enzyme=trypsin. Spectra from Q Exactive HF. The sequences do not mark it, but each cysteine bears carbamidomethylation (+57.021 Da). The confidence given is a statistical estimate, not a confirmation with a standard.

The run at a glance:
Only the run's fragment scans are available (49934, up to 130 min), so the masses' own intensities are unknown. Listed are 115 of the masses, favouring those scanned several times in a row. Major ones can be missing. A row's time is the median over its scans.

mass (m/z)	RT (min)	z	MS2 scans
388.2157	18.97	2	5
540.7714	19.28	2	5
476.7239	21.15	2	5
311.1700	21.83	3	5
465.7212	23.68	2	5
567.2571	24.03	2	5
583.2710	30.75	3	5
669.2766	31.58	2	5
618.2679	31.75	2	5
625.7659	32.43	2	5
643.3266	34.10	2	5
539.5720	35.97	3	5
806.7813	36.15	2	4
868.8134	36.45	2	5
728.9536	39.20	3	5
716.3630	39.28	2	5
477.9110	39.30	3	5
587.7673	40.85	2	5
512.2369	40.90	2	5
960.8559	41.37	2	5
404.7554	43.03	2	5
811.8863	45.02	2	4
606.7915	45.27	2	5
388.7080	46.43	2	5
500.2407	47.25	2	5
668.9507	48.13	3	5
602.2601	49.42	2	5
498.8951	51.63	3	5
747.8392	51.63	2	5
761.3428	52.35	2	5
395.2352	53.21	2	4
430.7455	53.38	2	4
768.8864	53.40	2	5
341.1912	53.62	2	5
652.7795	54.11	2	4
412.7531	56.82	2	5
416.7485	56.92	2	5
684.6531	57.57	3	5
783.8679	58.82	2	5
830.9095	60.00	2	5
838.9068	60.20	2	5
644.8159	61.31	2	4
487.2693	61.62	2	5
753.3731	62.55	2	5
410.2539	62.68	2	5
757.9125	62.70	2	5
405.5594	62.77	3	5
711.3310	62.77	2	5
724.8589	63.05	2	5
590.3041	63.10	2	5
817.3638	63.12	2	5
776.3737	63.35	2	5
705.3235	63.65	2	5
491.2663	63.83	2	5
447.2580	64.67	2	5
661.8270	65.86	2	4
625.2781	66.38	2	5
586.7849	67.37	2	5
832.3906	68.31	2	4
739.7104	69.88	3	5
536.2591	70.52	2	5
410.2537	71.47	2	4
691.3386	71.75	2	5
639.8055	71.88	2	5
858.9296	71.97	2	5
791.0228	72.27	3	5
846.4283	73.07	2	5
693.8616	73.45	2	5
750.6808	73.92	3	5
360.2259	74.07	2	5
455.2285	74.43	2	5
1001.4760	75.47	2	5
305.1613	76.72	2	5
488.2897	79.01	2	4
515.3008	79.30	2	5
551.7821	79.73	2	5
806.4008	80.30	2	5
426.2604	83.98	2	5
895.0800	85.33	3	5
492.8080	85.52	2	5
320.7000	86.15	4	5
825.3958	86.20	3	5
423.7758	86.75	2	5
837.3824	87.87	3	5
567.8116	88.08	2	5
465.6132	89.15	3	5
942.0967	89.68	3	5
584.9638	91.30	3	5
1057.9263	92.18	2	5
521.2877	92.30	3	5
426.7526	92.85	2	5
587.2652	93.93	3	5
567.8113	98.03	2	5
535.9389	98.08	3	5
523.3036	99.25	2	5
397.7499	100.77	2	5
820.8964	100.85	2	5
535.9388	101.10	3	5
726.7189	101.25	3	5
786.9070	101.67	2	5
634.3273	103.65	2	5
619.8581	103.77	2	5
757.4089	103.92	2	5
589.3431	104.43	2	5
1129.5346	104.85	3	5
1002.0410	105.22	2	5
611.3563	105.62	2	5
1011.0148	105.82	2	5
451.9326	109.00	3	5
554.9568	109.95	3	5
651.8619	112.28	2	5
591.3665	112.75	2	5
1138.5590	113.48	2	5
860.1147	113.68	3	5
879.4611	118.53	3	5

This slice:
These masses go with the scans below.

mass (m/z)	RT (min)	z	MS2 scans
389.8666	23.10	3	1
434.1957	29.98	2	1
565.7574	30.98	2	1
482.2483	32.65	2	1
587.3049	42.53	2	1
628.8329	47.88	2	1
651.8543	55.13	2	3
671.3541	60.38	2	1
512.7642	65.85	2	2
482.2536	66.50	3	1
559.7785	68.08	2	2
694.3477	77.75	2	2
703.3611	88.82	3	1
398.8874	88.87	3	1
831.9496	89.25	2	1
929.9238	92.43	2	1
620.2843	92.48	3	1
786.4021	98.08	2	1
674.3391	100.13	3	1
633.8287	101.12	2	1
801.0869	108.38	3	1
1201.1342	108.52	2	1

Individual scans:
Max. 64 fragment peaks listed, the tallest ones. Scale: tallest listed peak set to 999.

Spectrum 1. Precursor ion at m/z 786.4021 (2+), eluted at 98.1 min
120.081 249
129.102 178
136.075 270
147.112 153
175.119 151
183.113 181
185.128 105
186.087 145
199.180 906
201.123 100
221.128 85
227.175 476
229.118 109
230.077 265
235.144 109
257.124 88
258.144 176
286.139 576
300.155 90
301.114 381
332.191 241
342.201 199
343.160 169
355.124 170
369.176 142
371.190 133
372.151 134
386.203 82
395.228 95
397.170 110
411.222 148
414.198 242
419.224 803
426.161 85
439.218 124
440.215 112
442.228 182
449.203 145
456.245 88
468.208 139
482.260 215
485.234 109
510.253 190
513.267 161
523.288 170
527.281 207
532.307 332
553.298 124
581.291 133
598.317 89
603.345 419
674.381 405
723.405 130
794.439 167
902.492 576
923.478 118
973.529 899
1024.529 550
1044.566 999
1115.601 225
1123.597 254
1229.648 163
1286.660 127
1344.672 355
Explained peaks: 147.112 y(1) | 395.228 y(3) | 523.288 y(5) | 723.405 y(7) | 794.439 y(8) | 923.478 y(9) | 1024.529 y(10) | 1123.597 y(11) | 1286.660 y(12) | 286.139 b(3) | 449.203 b(4) | 129.102 y(1)-H2O | 553.298 y(11)-H2O^2 | 258.144 a(3) | 120.081 imm(F) | 136.075 imm(Y)
Proposed peptide: DGLYVTEASIGATFK
Certainty: high, 99%
Could also be: none in contention

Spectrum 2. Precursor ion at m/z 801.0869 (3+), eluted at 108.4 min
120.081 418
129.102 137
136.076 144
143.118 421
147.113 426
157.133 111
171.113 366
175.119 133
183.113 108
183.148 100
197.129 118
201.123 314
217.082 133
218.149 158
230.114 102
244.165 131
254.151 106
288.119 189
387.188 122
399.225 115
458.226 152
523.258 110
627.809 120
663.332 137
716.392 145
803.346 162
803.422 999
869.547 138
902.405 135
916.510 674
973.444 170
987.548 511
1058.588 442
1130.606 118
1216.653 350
Explained peaks: 147.113 y(1) | 218.149 y(2) | 716.392 y(6) | 803.422 y(7) | 916.510 y(8) | 987.548 y(9) | 1058.588 y(10) | 1216.653 y(12) | 171.113 b(2) | 387.188 b(4) | 458.226 b(5) | 973.444 b(10) | 129.102 y(1)-H2O | 201.123 y(2)-NH3 | 143.118 a(2) | 217.082 int SE | 230.114 int SAA | 288.119 int SEA
Proposed peptide: AVSEATAEVDVISAAALSEQQLAK
Certainty: high, 99%
Could also be: none in contention

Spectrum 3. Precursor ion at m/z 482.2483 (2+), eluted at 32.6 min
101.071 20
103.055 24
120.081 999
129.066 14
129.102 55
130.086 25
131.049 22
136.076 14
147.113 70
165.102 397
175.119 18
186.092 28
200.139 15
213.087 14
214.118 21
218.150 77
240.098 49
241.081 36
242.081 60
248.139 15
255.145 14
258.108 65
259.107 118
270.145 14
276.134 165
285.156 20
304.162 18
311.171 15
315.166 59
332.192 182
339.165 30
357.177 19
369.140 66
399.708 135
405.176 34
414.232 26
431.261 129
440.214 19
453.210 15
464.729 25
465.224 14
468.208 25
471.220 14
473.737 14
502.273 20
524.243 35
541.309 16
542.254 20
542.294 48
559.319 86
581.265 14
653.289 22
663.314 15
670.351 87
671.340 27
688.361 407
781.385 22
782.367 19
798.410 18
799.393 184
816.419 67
Explained peaks: 147.113 y(1) | 218.150 y(2) | 332.192 y(3) | 431.261 y(4) | 559.319 y(5) | 688.361 y(6) | 816.419 y(7) | 276.134 b(2) | 405.176 b(3) | 129.102 y(1)-H2O | 130.086 y(1)-NH3 | 200.139 y(2)-H2O | 315.166 y(3)-NH3 | 414.232 y(4)-NH3 | 542.294 y(5)-NH3 | 670.351 y(6)-H2O | 671.340 y(6)-NH3 | 798.410 y(7)-H2O | 799.393 y(7)-NH3 | 399.708 y(7)-H2O^2 | 259.107 b(2)-NH3 | 248.139 a(2) | 473.737 p-NH3^2 | 214.118 int VN | 240.098 int QE-H2O | 258.108 int QE | 285.156 int VNA | 339.165 int EQV-H2O | 357.177 int EQV | 471.220 int EQVN | 101.071 imm(Q) | 120.081 imm(F)
Proposed peptide: FQEQVNAK
Certainty: high, 99%
Could also be: none in contention

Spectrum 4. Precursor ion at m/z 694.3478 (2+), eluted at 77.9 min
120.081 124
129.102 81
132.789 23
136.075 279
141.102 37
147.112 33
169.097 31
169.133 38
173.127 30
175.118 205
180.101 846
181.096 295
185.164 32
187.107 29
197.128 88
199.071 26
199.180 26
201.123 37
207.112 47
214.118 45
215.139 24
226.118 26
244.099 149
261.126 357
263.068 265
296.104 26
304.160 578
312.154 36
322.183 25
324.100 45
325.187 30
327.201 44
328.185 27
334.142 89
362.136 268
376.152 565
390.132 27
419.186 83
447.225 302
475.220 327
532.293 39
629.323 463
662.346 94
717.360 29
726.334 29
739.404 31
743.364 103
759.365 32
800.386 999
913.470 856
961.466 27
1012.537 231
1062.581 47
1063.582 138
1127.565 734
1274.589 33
Explained peaks: 175.118 y(1) | 304.160 y(2) | 419.186 y(3) | 629.323 y(5) | 743.364 y(6) | 800.386 y(7) | 913.470 y(8) | 1012.537 y(9) | 1127.565 y(10) | 1274.589 y(11) | 261.126 b(2) | 376.152 b(3) | 475.220 b(4) | 759.365 b(7) | 726.334 y(6)-NH3 | 197.128 b(2)-CH4SO | 312.154 b(3)-CH4SO | 447.225 a(4) | 662.346 p-CH4SO^2 | 263.068 int M[Oxidation]D | 325.187 int NPI | 328.185 int DVL | 362.136 int M[Oxidation]DV
Proposed peptide: IM[Oxidation]DVLGNPIDER
Certainty: high, 99%
Could also be: none in contention

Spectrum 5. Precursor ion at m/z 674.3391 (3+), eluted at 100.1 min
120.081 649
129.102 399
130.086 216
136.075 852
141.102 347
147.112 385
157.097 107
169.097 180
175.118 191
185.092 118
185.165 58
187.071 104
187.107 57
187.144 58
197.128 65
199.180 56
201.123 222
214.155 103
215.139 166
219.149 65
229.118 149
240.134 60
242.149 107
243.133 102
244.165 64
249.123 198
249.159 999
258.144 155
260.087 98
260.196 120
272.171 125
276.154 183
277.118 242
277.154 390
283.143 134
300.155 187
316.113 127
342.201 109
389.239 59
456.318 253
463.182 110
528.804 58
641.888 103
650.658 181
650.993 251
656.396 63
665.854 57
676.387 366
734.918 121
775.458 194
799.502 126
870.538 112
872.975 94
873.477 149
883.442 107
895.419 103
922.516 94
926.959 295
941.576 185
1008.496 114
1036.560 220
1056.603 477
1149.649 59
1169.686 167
Explained peaks: 147.112 y(1) | 276.154 y(2) | 389.239 y(3) | 676.387 y(6) | 775.458 y(7) | 922.516 y(8) | 1036.560 y(9) | 1149.649 y(10) | 883.442 y(15)^2 | 926.959 y(16)^2 | 650.658 y(17)^3 | 169.097 b(2) | 129.102 y(1)-H2O | 130.086 y(1)-NH3 | 258.144 y(2)-H2O | 141.102 a(2) | 120.081 imm(F) | 650.993 y(17)^3 isotope
Proposed peptide: APSDEDEKINFVSSLIEK
Certainty: high, 99%
Could also be: none in contention

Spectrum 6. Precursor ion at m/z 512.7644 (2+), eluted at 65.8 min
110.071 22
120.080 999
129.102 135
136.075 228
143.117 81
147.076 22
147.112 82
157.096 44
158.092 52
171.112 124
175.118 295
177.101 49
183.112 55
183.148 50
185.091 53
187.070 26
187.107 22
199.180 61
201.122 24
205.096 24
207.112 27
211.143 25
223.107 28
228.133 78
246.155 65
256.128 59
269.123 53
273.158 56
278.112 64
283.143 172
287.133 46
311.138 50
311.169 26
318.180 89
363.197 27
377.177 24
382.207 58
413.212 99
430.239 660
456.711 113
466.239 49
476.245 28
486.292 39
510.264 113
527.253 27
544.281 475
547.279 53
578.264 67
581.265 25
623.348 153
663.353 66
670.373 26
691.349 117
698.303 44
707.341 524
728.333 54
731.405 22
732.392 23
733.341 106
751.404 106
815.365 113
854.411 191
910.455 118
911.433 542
Explained peaks: 175.118 y(1) | 246.155 y(2) | 430.239 y(4) | 544.281 y(5) | 707.341 y(6) | 854.411 y(7) | 911.433 y(8) | 171.112 b(2) | 318.180 b(3) | 158.092 y(1)-NH3 | 413.212 y(4)-NH3 | 207.112 y(4)-NH3^2 | 527.253 y(5)-NH3 | 578.264 b(5)-NH3 | 143.117 a(2) | 157.096 int PS-CO | 177.101 int GF-CO | 185.091 int PS | 205.096 int GF | 256.128 int PSA | 278.112 int YN | 283.143 int FY-CO | 311.138 int FY | 120.080 imm(F) | 136.075 imm(Y)
Proposed peptide: LGFYNPSAR
Certainty: high, 99%
Could also be: none in contention

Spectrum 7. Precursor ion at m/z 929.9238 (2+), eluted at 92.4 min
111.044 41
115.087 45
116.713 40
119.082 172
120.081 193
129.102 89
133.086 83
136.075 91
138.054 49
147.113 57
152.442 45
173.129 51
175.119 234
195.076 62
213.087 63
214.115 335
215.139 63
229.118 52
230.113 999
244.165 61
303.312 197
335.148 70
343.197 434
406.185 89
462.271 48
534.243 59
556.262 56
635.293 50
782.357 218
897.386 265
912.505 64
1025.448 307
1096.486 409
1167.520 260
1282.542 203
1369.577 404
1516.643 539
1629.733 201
Explained peaks: 175.119 y(1) | 335.148 y(2) | 406.185 y(3) | 534.243 y(4) | 635.293 y(5) | 782.357 y(6) | 897.386 y(7) | 1025.448 y(8) | 1096.486 y(9) | 1167.520 y(10) | 1282.542 y(11) | 1369.577 y(12) | 1516.643 y(13) | 1629.733 y(14) | 230.113 b(2) | 343.197 b(3) | 213.087 b(2)-NH3 | 120.081 imm(F)
Proposed peptide: TQLFSDAAQDFTQACR
Certainty: high, 99%
Could also be: none in contention

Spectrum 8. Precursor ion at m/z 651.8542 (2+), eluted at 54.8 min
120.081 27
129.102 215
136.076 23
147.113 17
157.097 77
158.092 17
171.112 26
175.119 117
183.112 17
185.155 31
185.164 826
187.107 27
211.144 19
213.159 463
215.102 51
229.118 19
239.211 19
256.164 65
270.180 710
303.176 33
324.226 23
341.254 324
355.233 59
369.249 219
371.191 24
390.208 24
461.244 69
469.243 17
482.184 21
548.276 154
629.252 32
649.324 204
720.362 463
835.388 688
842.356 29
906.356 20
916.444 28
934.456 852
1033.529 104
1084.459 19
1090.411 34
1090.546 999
Explained peaks: 175.119 y(1) | 303.176 y(3) | 390.208 y(4) | 461.244 y(5) | 548.276 y(6) | 649.324 y(7) | 720.362 y(8) | 835.388 y(9) | 934.456 y(10) | 1033.529 y(11) | 1090.546 y(12) | 213.159 b(2) | 270.180 b(3) | 369.249 b(4) | 158.092 y(1)-NH3 | 916.444 y(10)-H2O | 185.164 a(2) | 341.254 a(4) | 129.102 int GV-CO | 157.097 int GV | 171.112 int IG | 187.107 int VN[Deamidated]-CO | 215.102 int VN[Deamidated] | 256.164 int GVV | 371.191 int GVVN[Deamidated]
Proposed peptide: VIGVVN[Deamidated]ATSASGAR
Certainty: high, 99%
Could also be: none in contention

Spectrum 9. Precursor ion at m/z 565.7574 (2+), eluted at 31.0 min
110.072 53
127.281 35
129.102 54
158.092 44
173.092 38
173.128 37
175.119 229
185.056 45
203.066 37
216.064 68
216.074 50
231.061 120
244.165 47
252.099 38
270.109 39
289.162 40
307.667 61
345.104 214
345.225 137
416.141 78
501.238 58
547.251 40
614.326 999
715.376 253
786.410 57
Explained peaks: 175.119 y(1) | 345.225 y(3) | 614.326 y(6) | 307.667 y(6)^2 | 715.376 y(7) | 786.410 y(8) | 231.061 b(2) | 345.104 b(3) | 416.141 b(4) | 158.092 y(1)-NH3 | 203.066 a(2) | 173.092 int AT | 270.109 int PGD
Proposed peptide: DDNATPGDAVR
Certainty: high, 99%
Could also be: none in contention

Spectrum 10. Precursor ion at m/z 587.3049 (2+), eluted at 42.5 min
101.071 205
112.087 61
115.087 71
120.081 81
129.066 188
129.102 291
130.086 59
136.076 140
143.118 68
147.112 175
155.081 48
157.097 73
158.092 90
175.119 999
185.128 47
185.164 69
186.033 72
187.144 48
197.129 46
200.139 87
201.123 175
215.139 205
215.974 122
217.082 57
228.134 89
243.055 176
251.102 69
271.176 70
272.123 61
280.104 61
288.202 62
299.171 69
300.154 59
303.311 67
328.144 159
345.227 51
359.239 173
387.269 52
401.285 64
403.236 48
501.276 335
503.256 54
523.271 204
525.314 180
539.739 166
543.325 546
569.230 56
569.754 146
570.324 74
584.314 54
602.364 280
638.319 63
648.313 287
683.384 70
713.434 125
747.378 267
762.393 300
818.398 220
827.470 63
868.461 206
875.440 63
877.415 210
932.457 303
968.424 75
Explained peaks: 175.119 y(1) | 501.276 y(4) | 648.313 y(5) | 747.378 y(6) | 875.440 y(7) | 932.457 y(8) | 523.271 y(9)^2 | 129.066 b(2) | 299.171 b(4) | 158.092 y(1)-NH3 | 584.314 y(5)-CH4SO | 683.384 y(6)-CH4SO | 868.461 y(8)-CH4SO | 101.071 a(2) | 271.176 a(4) | 228.134 int GIG | 112.087 imm(R-NH3)
Proposed peptide: AGIGQVM[Oxidation]PQTR
Certainty: high, 99%
Could also be: none in contention

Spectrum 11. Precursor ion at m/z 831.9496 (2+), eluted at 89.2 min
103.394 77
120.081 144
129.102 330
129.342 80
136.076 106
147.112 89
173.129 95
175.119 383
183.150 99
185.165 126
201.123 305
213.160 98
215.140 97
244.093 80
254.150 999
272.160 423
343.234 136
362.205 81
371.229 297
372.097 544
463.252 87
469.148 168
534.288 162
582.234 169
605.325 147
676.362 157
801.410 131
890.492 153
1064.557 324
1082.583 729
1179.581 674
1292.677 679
Explained peaks: 147.112 y(1) | 362.205 y(3) | 463.252 y(4) | 534.288 y(5) | 605.325 y(6) | 676.362 y(7) | 890.492 y(9) | 1064.557 y(11) | 1179.581 y(12) | 1292.677 y(13) | 272.160 b(3) | 371.229 b(4) | 129.102 y(1)-H2O | 254.150 b(3)-H2O | 343.234 a(4) | 185.165 int LV-CO | 213.160 int LV | 215.140 int TL
Proposed peptide: GTLVIDSSTIAAATSQK
Certainty: high, 99%
Could also be: none in contention

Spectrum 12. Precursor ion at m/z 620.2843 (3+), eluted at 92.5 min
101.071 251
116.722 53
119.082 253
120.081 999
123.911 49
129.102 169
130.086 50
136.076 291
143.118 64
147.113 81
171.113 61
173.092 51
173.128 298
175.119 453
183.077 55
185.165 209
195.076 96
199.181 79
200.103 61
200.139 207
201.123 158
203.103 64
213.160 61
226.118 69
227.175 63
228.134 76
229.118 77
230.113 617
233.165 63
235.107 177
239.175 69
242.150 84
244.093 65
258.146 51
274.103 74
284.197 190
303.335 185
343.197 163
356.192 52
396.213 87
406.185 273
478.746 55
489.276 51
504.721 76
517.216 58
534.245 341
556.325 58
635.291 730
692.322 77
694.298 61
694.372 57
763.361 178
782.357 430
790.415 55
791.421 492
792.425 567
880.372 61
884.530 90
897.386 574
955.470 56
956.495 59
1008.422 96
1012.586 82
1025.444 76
Same neutral mass as scan 7, in a different charge state and at about the same time. Shared peaks include that scan's b(3), y(1), y(3), y(4), y(5), y(6), y(7) and y(8).
Explained peaks: 175.119 y(1) | 406.185 y(3) | 534.245 y(4) | 635.291 y(5) | 782.357 y(6) | 897.386 y(7) | 1025.444 y(8) | 230.113 b(2) | 343.197 b(3) | 692.322 b(6) | 763.361 b(7) | 517.216 y(4)-NH3 | 1008.422 y(8)-NH3 | 200.103 int AQ | 235.107 int FS | 242.150 int QL | 244.093 int QD | 274.103 int SDA | 101.071 imm(Q) | 120.081 imm(F)
Proposed peptide: TQLFSDAAQDFTQACR
Certainty: high, 99%
Could also be: none in contention

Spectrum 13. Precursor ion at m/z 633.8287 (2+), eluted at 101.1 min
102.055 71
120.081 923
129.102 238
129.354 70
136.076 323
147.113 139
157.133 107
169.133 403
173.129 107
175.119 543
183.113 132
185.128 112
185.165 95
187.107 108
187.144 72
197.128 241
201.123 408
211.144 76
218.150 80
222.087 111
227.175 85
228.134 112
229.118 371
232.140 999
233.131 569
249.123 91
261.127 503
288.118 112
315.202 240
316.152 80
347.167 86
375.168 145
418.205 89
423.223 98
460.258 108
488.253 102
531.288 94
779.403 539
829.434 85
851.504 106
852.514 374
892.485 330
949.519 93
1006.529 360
Explained peaks: 175.119 y(1) | 232.140 y(2) | 347.167 y(3) | 418.205 y(4) | 531.288 y(5) | 779.403 y(7) | 892.485 y(8) | 1006.529 y(9) | 261.127 b(2) | 375.168 b(3) | 488.253 b(4) | 197.128 b(2)-CH4SO | 233.131 a(2) | 460.258 a(4) | 157.133 int LA-CO | 185.128 int LA | 228.134 int LN | 249.123 int FT | 120.081 imm(F)
Proposed peptide: M[Oxidation]LNIFTLAN[Deamidated]GR
Certainty: high, 99%
Could also be: none in contention

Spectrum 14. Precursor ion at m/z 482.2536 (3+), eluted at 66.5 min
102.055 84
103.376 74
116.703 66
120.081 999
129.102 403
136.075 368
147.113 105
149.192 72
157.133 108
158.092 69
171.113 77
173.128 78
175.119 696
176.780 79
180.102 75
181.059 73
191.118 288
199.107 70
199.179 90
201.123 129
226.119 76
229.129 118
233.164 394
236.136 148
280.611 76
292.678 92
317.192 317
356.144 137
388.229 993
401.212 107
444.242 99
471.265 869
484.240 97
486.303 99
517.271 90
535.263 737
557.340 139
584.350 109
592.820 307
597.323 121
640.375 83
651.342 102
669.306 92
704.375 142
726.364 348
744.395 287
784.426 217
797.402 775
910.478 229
Explained peaks: 175.119 y(1) | 317.192 y(3) | 388.229 y(4) | 535.263 y(5) | 484.240 b(4) | 597.323 b(5) | 726.364 b(6) | 797.402 b(7) | 910.478 b(8) | 158.092 y(1)-NH3 | 229.129 y(2)-NH3 | 471.265 y(5)-CH4SO | 584.350 y(6)-CH4SO | 784.426 y(8)-CH4SO | 356.144 int PEE | 669.306 int PEEIEA | 102.055 imm(E)
Proposed peptide: KPEEIEALM[Oxidation]AAAR
Certainty: high, 99%
Could also be: none in contention

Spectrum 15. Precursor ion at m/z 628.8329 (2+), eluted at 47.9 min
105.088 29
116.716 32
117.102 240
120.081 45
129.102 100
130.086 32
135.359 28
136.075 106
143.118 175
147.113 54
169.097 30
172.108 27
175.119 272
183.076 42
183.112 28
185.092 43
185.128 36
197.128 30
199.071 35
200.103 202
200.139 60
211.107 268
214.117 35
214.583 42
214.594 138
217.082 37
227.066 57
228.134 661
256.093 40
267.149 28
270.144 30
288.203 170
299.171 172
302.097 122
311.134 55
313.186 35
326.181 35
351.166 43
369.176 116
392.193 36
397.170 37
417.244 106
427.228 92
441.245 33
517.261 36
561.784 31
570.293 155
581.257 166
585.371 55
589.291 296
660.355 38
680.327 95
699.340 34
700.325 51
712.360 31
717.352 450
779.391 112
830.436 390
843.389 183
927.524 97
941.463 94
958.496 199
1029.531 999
Explained peaks: 175.119 y(1) | 288.203 y(2) | 417.244 y(3) | 589.291 y(5) | 717.352 y(6) | 830.436 y(7) | 958.496 y(8) | 1029.531 y(9) | 228.134 b(2) | 299.171 b(3) | 427.228 b(4) | 699.340 y(6)-H2O | 700.325 y(6)-NH3 | 941.463 y(8)-NH3 | 570.293 y(10)-H2O^2 | 211.107 b(2)-NH3 | 200.139 a(2) | 172.108 int QA-CO | 200.103 int QA | 313.186 int AQI | 441.245 int QAQI
Proposed peptide: VQAQIQGDEIR
Certainty: high, 99%
Could also be: none in contention
Further peaks fit a co-eluting peptide: EDGIYVTM[Oxidation]EGK, 2+, precursor 629.29. Ions: 147.113 y(1) | 302.097 b(3) | 581.257 y(5) | 680.327 y(6) | 843.389 y(7)

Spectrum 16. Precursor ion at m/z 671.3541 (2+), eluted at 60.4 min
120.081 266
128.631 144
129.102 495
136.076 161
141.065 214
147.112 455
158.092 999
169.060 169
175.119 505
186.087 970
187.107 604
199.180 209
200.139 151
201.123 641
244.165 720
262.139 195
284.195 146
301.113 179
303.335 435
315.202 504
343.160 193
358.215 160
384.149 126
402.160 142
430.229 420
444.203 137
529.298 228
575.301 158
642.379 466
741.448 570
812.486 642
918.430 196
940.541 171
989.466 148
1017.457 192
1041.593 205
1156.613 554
Explained peaks: 147.112 y(1) | 244.165 y(2) | 315.202 y(3) | 430.229 y(4) | 529.298 y(5) | 642.379 y(6) | 741.448 y(7) | 812.486 y(8) | 940.541 y(9) | 1041.593 y(10) | 1156.613 y(11) | 186.087 b(2) | 301.113 b(3) | 402.160 b(4) | 129.102 y(1)-H2O | 169.060 b(2)-NH3 | 384.149 b(4)-H2O | 158.092 a(2) | 284.195 int AVL
Proposed peptide: NADTQAVLVN[Deamidated]APK
Certainty: high, 99%
Could also be: none in contention

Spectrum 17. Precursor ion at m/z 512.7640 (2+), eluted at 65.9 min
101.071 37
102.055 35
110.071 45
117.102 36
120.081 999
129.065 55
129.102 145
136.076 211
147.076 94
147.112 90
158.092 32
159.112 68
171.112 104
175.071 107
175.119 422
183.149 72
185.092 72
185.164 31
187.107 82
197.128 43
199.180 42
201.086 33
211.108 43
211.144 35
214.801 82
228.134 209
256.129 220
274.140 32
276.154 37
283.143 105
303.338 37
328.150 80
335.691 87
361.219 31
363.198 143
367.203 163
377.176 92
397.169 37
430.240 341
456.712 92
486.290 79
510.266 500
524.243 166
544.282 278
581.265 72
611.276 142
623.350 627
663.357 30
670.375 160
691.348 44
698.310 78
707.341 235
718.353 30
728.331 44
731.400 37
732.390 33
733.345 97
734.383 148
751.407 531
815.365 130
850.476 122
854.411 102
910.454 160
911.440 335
Same precursor as scan 6 and at about the same time. Shared peaks include scan 6's b(2), y(1), y(4), y(5), y(6), y(7) and y(8).
Explained peaks: 175.119 y(1) | 430.240 y(4) | 544.282 y(5) | 707.341 y(6) | 854.411 y(7) | 911.440 y(8) | 171.112 b(2) | 158.092 y(1)-NH3 | 256.129 int PSA | 120.081 imm(F) | 136.076 imm(Y)
Proposed peptide: LGFYNPSAR
Certainty: high, 99%
Could also be: none in contention

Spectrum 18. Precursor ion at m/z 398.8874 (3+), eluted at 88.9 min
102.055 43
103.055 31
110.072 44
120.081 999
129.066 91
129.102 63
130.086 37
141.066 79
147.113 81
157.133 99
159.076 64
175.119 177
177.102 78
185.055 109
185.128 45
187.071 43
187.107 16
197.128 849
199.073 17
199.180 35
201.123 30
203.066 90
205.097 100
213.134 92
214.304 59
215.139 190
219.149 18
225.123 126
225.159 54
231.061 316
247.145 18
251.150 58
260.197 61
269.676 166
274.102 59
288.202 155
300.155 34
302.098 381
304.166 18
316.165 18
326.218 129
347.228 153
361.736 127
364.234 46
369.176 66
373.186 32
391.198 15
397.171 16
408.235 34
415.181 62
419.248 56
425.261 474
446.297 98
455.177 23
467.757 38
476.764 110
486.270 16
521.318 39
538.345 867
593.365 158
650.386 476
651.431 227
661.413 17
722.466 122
Explained peaks: 175.119 y(1) | 288.202 y(2) | 425.261 y(3) | 213.134 y(3)^2 | 538.345 y(4) | 269.676 y(4)^2 | 651.431 y(5) | 326.218 y(5)^2 | 722.466 y(6) | 361.736 y(6)^2 | 419.248 y(7)^2 | 476.764 y(8)^2 | 408.235 y(3)-NH3 | 521.318 y(4)-NH3 | 467.757 y(8)-H2O^2 | 225.123 b(2)-H2O | 455.177 b(4)-H2O | 102.055 a(1) | 215.139 a(2) | 300.155 int DAI | 302.098 int DDA | 364.234 int ILH | 415.181 int LDDA | 110.072 imm(H)
Proposed peptide: ELDDAILHLR
Certainty: high, 99%
Could also be: none in contention
Further peaks fit a co-eluting peptide: FGFVSLK, 2+, precursor 399.23. Ions: 147.113 y(1) | 205.097 b(2) | 260.197 y(2) | 347.228 y(3) | 446.297 y(4) | 593.365 y(5) | 650.386 y(6)

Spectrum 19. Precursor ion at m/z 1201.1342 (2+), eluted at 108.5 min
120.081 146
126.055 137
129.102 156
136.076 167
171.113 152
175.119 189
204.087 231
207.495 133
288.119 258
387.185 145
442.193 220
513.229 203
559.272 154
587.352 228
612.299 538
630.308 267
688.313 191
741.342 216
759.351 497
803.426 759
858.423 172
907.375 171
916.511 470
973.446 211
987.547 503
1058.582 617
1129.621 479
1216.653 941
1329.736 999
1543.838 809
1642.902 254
Same neutral mass as scan 2, at another charge and at about the same time. Shared peaks include that scan's b(2), b(4), b(10), y(7), y(8), y(9), y(10) and y(12).
Explained peaks: 587.352 y(5) | 803.426 y(7) | 916.511 y(8) | 987.547 y(9) | 1058.582 y(10) | 1129.621 y(11) | 1216.653 y(12) | 1329.736 y(13) | 1543.838 y(15) | 1642.902 y(16) | 171.113 b(2) | 387.185 b(4) | 559.272 b(6) | 630.308 b(7) | 759.351 b(8) | 858.423 b(9) | 973.446 b(10) | 129.102 y(1)-H2O | 612.299 b(7)-H2O | 741.342 b(8)-H2O | 288.119 int SEA
Proposed peptide: AVSEATAEVDVISAAALSEQQLAK
Certainty: fairly high, 90%
Could also be: none in contention

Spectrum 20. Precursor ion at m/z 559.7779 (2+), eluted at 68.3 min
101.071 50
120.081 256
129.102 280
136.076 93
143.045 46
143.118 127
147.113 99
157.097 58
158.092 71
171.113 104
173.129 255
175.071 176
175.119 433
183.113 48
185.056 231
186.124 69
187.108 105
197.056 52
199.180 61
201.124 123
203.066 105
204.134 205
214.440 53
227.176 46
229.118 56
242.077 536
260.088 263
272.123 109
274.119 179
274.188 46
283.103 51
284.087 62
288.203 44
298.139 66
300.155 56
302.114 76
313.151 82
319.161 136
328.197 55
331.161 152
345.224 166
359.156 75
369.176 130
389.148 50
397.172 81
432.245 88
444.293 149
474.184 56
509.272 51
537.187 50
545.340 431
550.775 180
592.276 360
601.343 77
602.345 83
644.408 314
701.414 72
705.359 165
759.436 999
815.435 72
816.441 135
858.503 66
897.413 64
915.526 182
Explained peaks: 147.113 y(1) | 204.134 y(2) | 319.161 y(3) | 432.245 y(4) | 592.276 y(5) | 705.359 y(6) | 129.102 y(1)-H2O | 186.124 y(2)-H2O | 187.108 y(2)-NH3 | 283.103 b(3)-H2O | 284.087 b(3)-NH3 | 397.172 b(4)-NH3 | 509.272 b(5)-H2O | 897.413 b(8)-H2O | 101.071 a(1) | 158.092 a(2) | 550.775 p-H2O^2
Proposed peptide: QGDLICLDGK
Certainty: high, 99%
Could also be: none in contention
Further peaks fit a co-eluting peptide: DSGVDVTVGLR, 2+, precursor 559.30. Ions: 175.119 y(1) | 203.066 b(2) | 260.088 b(3) | 288.203 y(2) | 345.224 y(3) | 359.156 b(4) | 444.293 y(4) | 474.184 b(5) | 545.340 y(5) | 644.408 y(6) | 759.436 y(7) | 858.503 y(8) | 915.526 y(9)

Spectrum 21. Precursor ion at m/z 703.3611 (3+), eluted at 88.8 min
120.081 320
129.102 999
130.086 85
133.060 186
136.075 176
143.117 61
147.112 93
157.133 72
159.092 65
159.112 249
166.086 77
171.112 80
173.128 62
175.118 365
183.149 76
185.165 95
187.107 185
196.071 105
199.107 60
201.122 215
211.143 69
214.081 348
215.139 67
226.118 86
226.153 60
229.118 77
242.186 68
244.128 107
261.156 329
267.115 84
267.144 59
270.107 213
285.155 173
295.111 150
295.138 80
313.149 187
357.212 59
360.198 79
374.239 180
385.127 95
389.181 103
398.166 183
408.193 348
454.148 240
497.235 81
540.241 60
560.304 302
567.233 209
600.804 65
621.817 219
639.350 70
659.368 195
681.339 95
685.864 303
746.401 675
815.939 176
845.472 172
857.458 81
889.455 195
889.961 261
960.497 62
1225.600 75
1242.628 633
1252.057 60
Explained peaks: 147.112 y(1) | 261.156 y(2) | 374.239 y(3) | 560.304 y(5) | 659.368 y(6) | 746.401 y(7) | 845.472 y(8) | 1242.628 y(12) | 621.817 y(12)^2 | 685.864 y(13)^2 | 815.939 y(15)^2 | 889.455 y(16)^2 | 129.102 y(1)-H2O | 130.086 y(1)-NH3 | 244.128 y(2)-NH3 | 357.212 y(3)-NH3 | 1225.600 y(12)-NH3 | 857.458 y(16)-CH4SO^2 | 214.081 b(3)-H2O | 313.149 b(4)-H2O | 143.117 int VA-CO | 159.112 int SV-CO | 171.112 int VA | 187.107 int SV | 201.122 int DL-CO | 226.153 int KP | 229.118 int DL | 242.186 int LK | 267.115 int M[Oxidation]F-CO | 270.107 int PGD | 295.111 int M[Oxidation]F | 398.166 int PGDQ | 408.193 int M[Oxidation]FL | 497.235 int PGDQV | 120.081 imm(F) | 889.961 y(16)^2 isotope
Proposed peptide: GSSVM[Oxidation]FLKPGDQVSVADLNK
Certainty: high, 99%
Could also be: none in contention

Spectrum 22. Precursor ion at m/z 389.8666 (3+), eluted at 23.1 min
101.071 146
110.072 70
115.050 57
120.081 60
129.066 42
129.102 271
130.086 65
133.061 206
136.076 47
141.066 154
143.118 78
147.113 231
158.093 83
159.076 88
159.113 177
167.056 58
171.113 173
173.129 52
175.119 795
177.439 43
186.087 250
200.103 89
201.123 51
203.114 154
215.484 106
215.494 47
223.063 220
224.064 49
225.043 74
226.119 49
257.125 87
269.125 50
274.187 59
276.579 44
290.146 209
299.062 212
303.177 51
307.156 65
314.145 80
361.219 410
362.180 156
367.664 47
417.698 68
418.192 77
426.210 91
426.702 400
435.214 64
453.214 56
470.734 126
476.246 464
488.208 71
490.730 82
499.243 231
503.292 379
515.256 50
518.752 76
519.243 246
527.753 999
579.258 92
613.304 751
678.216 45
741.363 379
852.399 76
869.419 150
Explained peaks: 175.119 y(1) | 274.187 y(2) | 361.219 y(3) | 476.246 y(4) | 613.304 y(5) | 307.156 y(5)^2 | 741.363 y(6) | 869.419 y(7) | 435.214 y(7)^2 | 470.734 y(8)^2 | 499.243 y(9)^2 | 527.753 y(10)^2 | 171.113 b(2) | 158.093 y(1)-NH3 | 362.180 y(6)-H2O^2 | 852.399 y(7)-NH3 | 426.210 y(7)-H2O^2 | 426.702 y(7)-NH3^2 | 490.730 y(9)-NH3^2 | 518.752 y(10)-H2O^2 | 519.243 y(10)-NH3^2 | 143.118 a(2) | 115.050 int GG | 129.066 int GA | 186.087 int GGA | 200.103 int AQ | 257.125 int QQ | 314.145 int GGAQ | 101.071 imm(Q) | 110.072 imm(H)
Proposed peptide: LGGAQQHDSVR
Certainty: high, 99%
Could also be: none in contention

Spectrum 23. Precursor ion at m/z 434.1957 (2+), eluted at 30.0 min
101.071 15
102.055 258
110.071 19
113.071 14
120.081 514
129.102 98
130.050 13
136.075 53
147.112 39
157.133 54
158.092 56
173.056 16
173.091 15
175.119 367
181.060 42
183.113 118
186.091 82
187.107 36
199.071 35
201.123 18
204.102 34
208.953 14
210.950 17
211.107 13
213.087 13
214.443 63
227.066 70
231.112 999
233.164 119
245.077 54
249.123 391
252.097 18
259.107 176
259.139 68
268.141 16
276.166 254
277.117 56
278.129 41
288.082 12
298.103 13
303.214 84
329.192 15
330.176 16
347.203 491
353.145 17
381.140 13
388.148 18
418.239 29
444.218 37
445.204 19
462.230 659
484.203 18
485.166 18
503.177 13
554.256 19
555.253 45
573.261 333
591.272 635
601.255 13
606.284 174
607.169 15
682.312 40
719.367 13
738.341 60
Explained peaks: 175.119 y(1) | 276.166 y(2) | 347.203 y(3) | 462.230 y(4) | 591.272 y(5) | 738.341 y(6) | 277.117 b(2) | 158.092 y(1)-NH3 | 259.139 y(2)-NH3 | 329.192 y(3)-H2O | 330.176 y(3)-NH3 | 444.218 y(4)-H2O | 445.204 y(4)-NH3 | 573.261 y(5)-H2O | 259.107 b(2)-H2O | 388.148 b(3)-H2O | 503.177 b(4)-H2O | 102.055 a(1) | 249.123 a(2) | 173.091 int AT | 227.066 int ED-H2O | 245.077 int ED | 120.081 imm(F)
Proposed peptide: EFEDATR
Certainty: high, 99%
Could also be: none in contention

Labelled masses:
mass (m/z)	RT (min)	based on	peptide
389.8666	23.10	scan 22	LGGAQQHDSVR
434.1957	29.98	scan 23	EFEDATR
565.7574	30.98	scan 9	DDNATPGDAVR
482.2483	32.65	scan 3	FQEQVNAK
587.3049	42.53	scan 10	AGIGQVM[Oxidation]PQTR
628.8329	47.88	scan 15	VQAQIQGDEIR
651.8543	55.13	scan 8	VIGVVN[Deamidated]ATSASGAR
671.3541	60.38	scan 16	NADTQAVLVN[Deamidated]APK
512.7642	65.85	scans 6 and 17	LGFYNPSAR
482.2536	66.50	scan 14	KPEEIEALM[Oxidation]AAAR
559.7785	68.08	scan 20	QGDLICLDGK
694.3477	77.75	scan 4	IM[Oxidation]DVLGNPIDER
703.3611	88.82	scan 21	GSSVM[Oxidation]FLKPGDQVSVADLNK
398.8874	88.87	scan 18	ELDDAILHLR
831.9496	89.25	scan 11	GTLVIDSSTIAAATSQK
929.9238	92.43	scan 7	TQLFSDAAQDFTQACR
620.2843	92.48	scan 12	TQLFSDAAQDFTQACR
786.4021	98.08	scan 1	DGLYVTEASIGATFK
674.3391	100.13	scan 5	APSDEDEKINFVSSLIEK
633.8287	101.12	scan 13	M[Oxidation]LNIFTLAN[Deamidated]GR
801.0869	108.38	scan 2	AVSEATAEVDVISAAALSEQQLAK
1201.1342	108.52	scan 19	AVSEATAEVDVISAAALSEQQLAK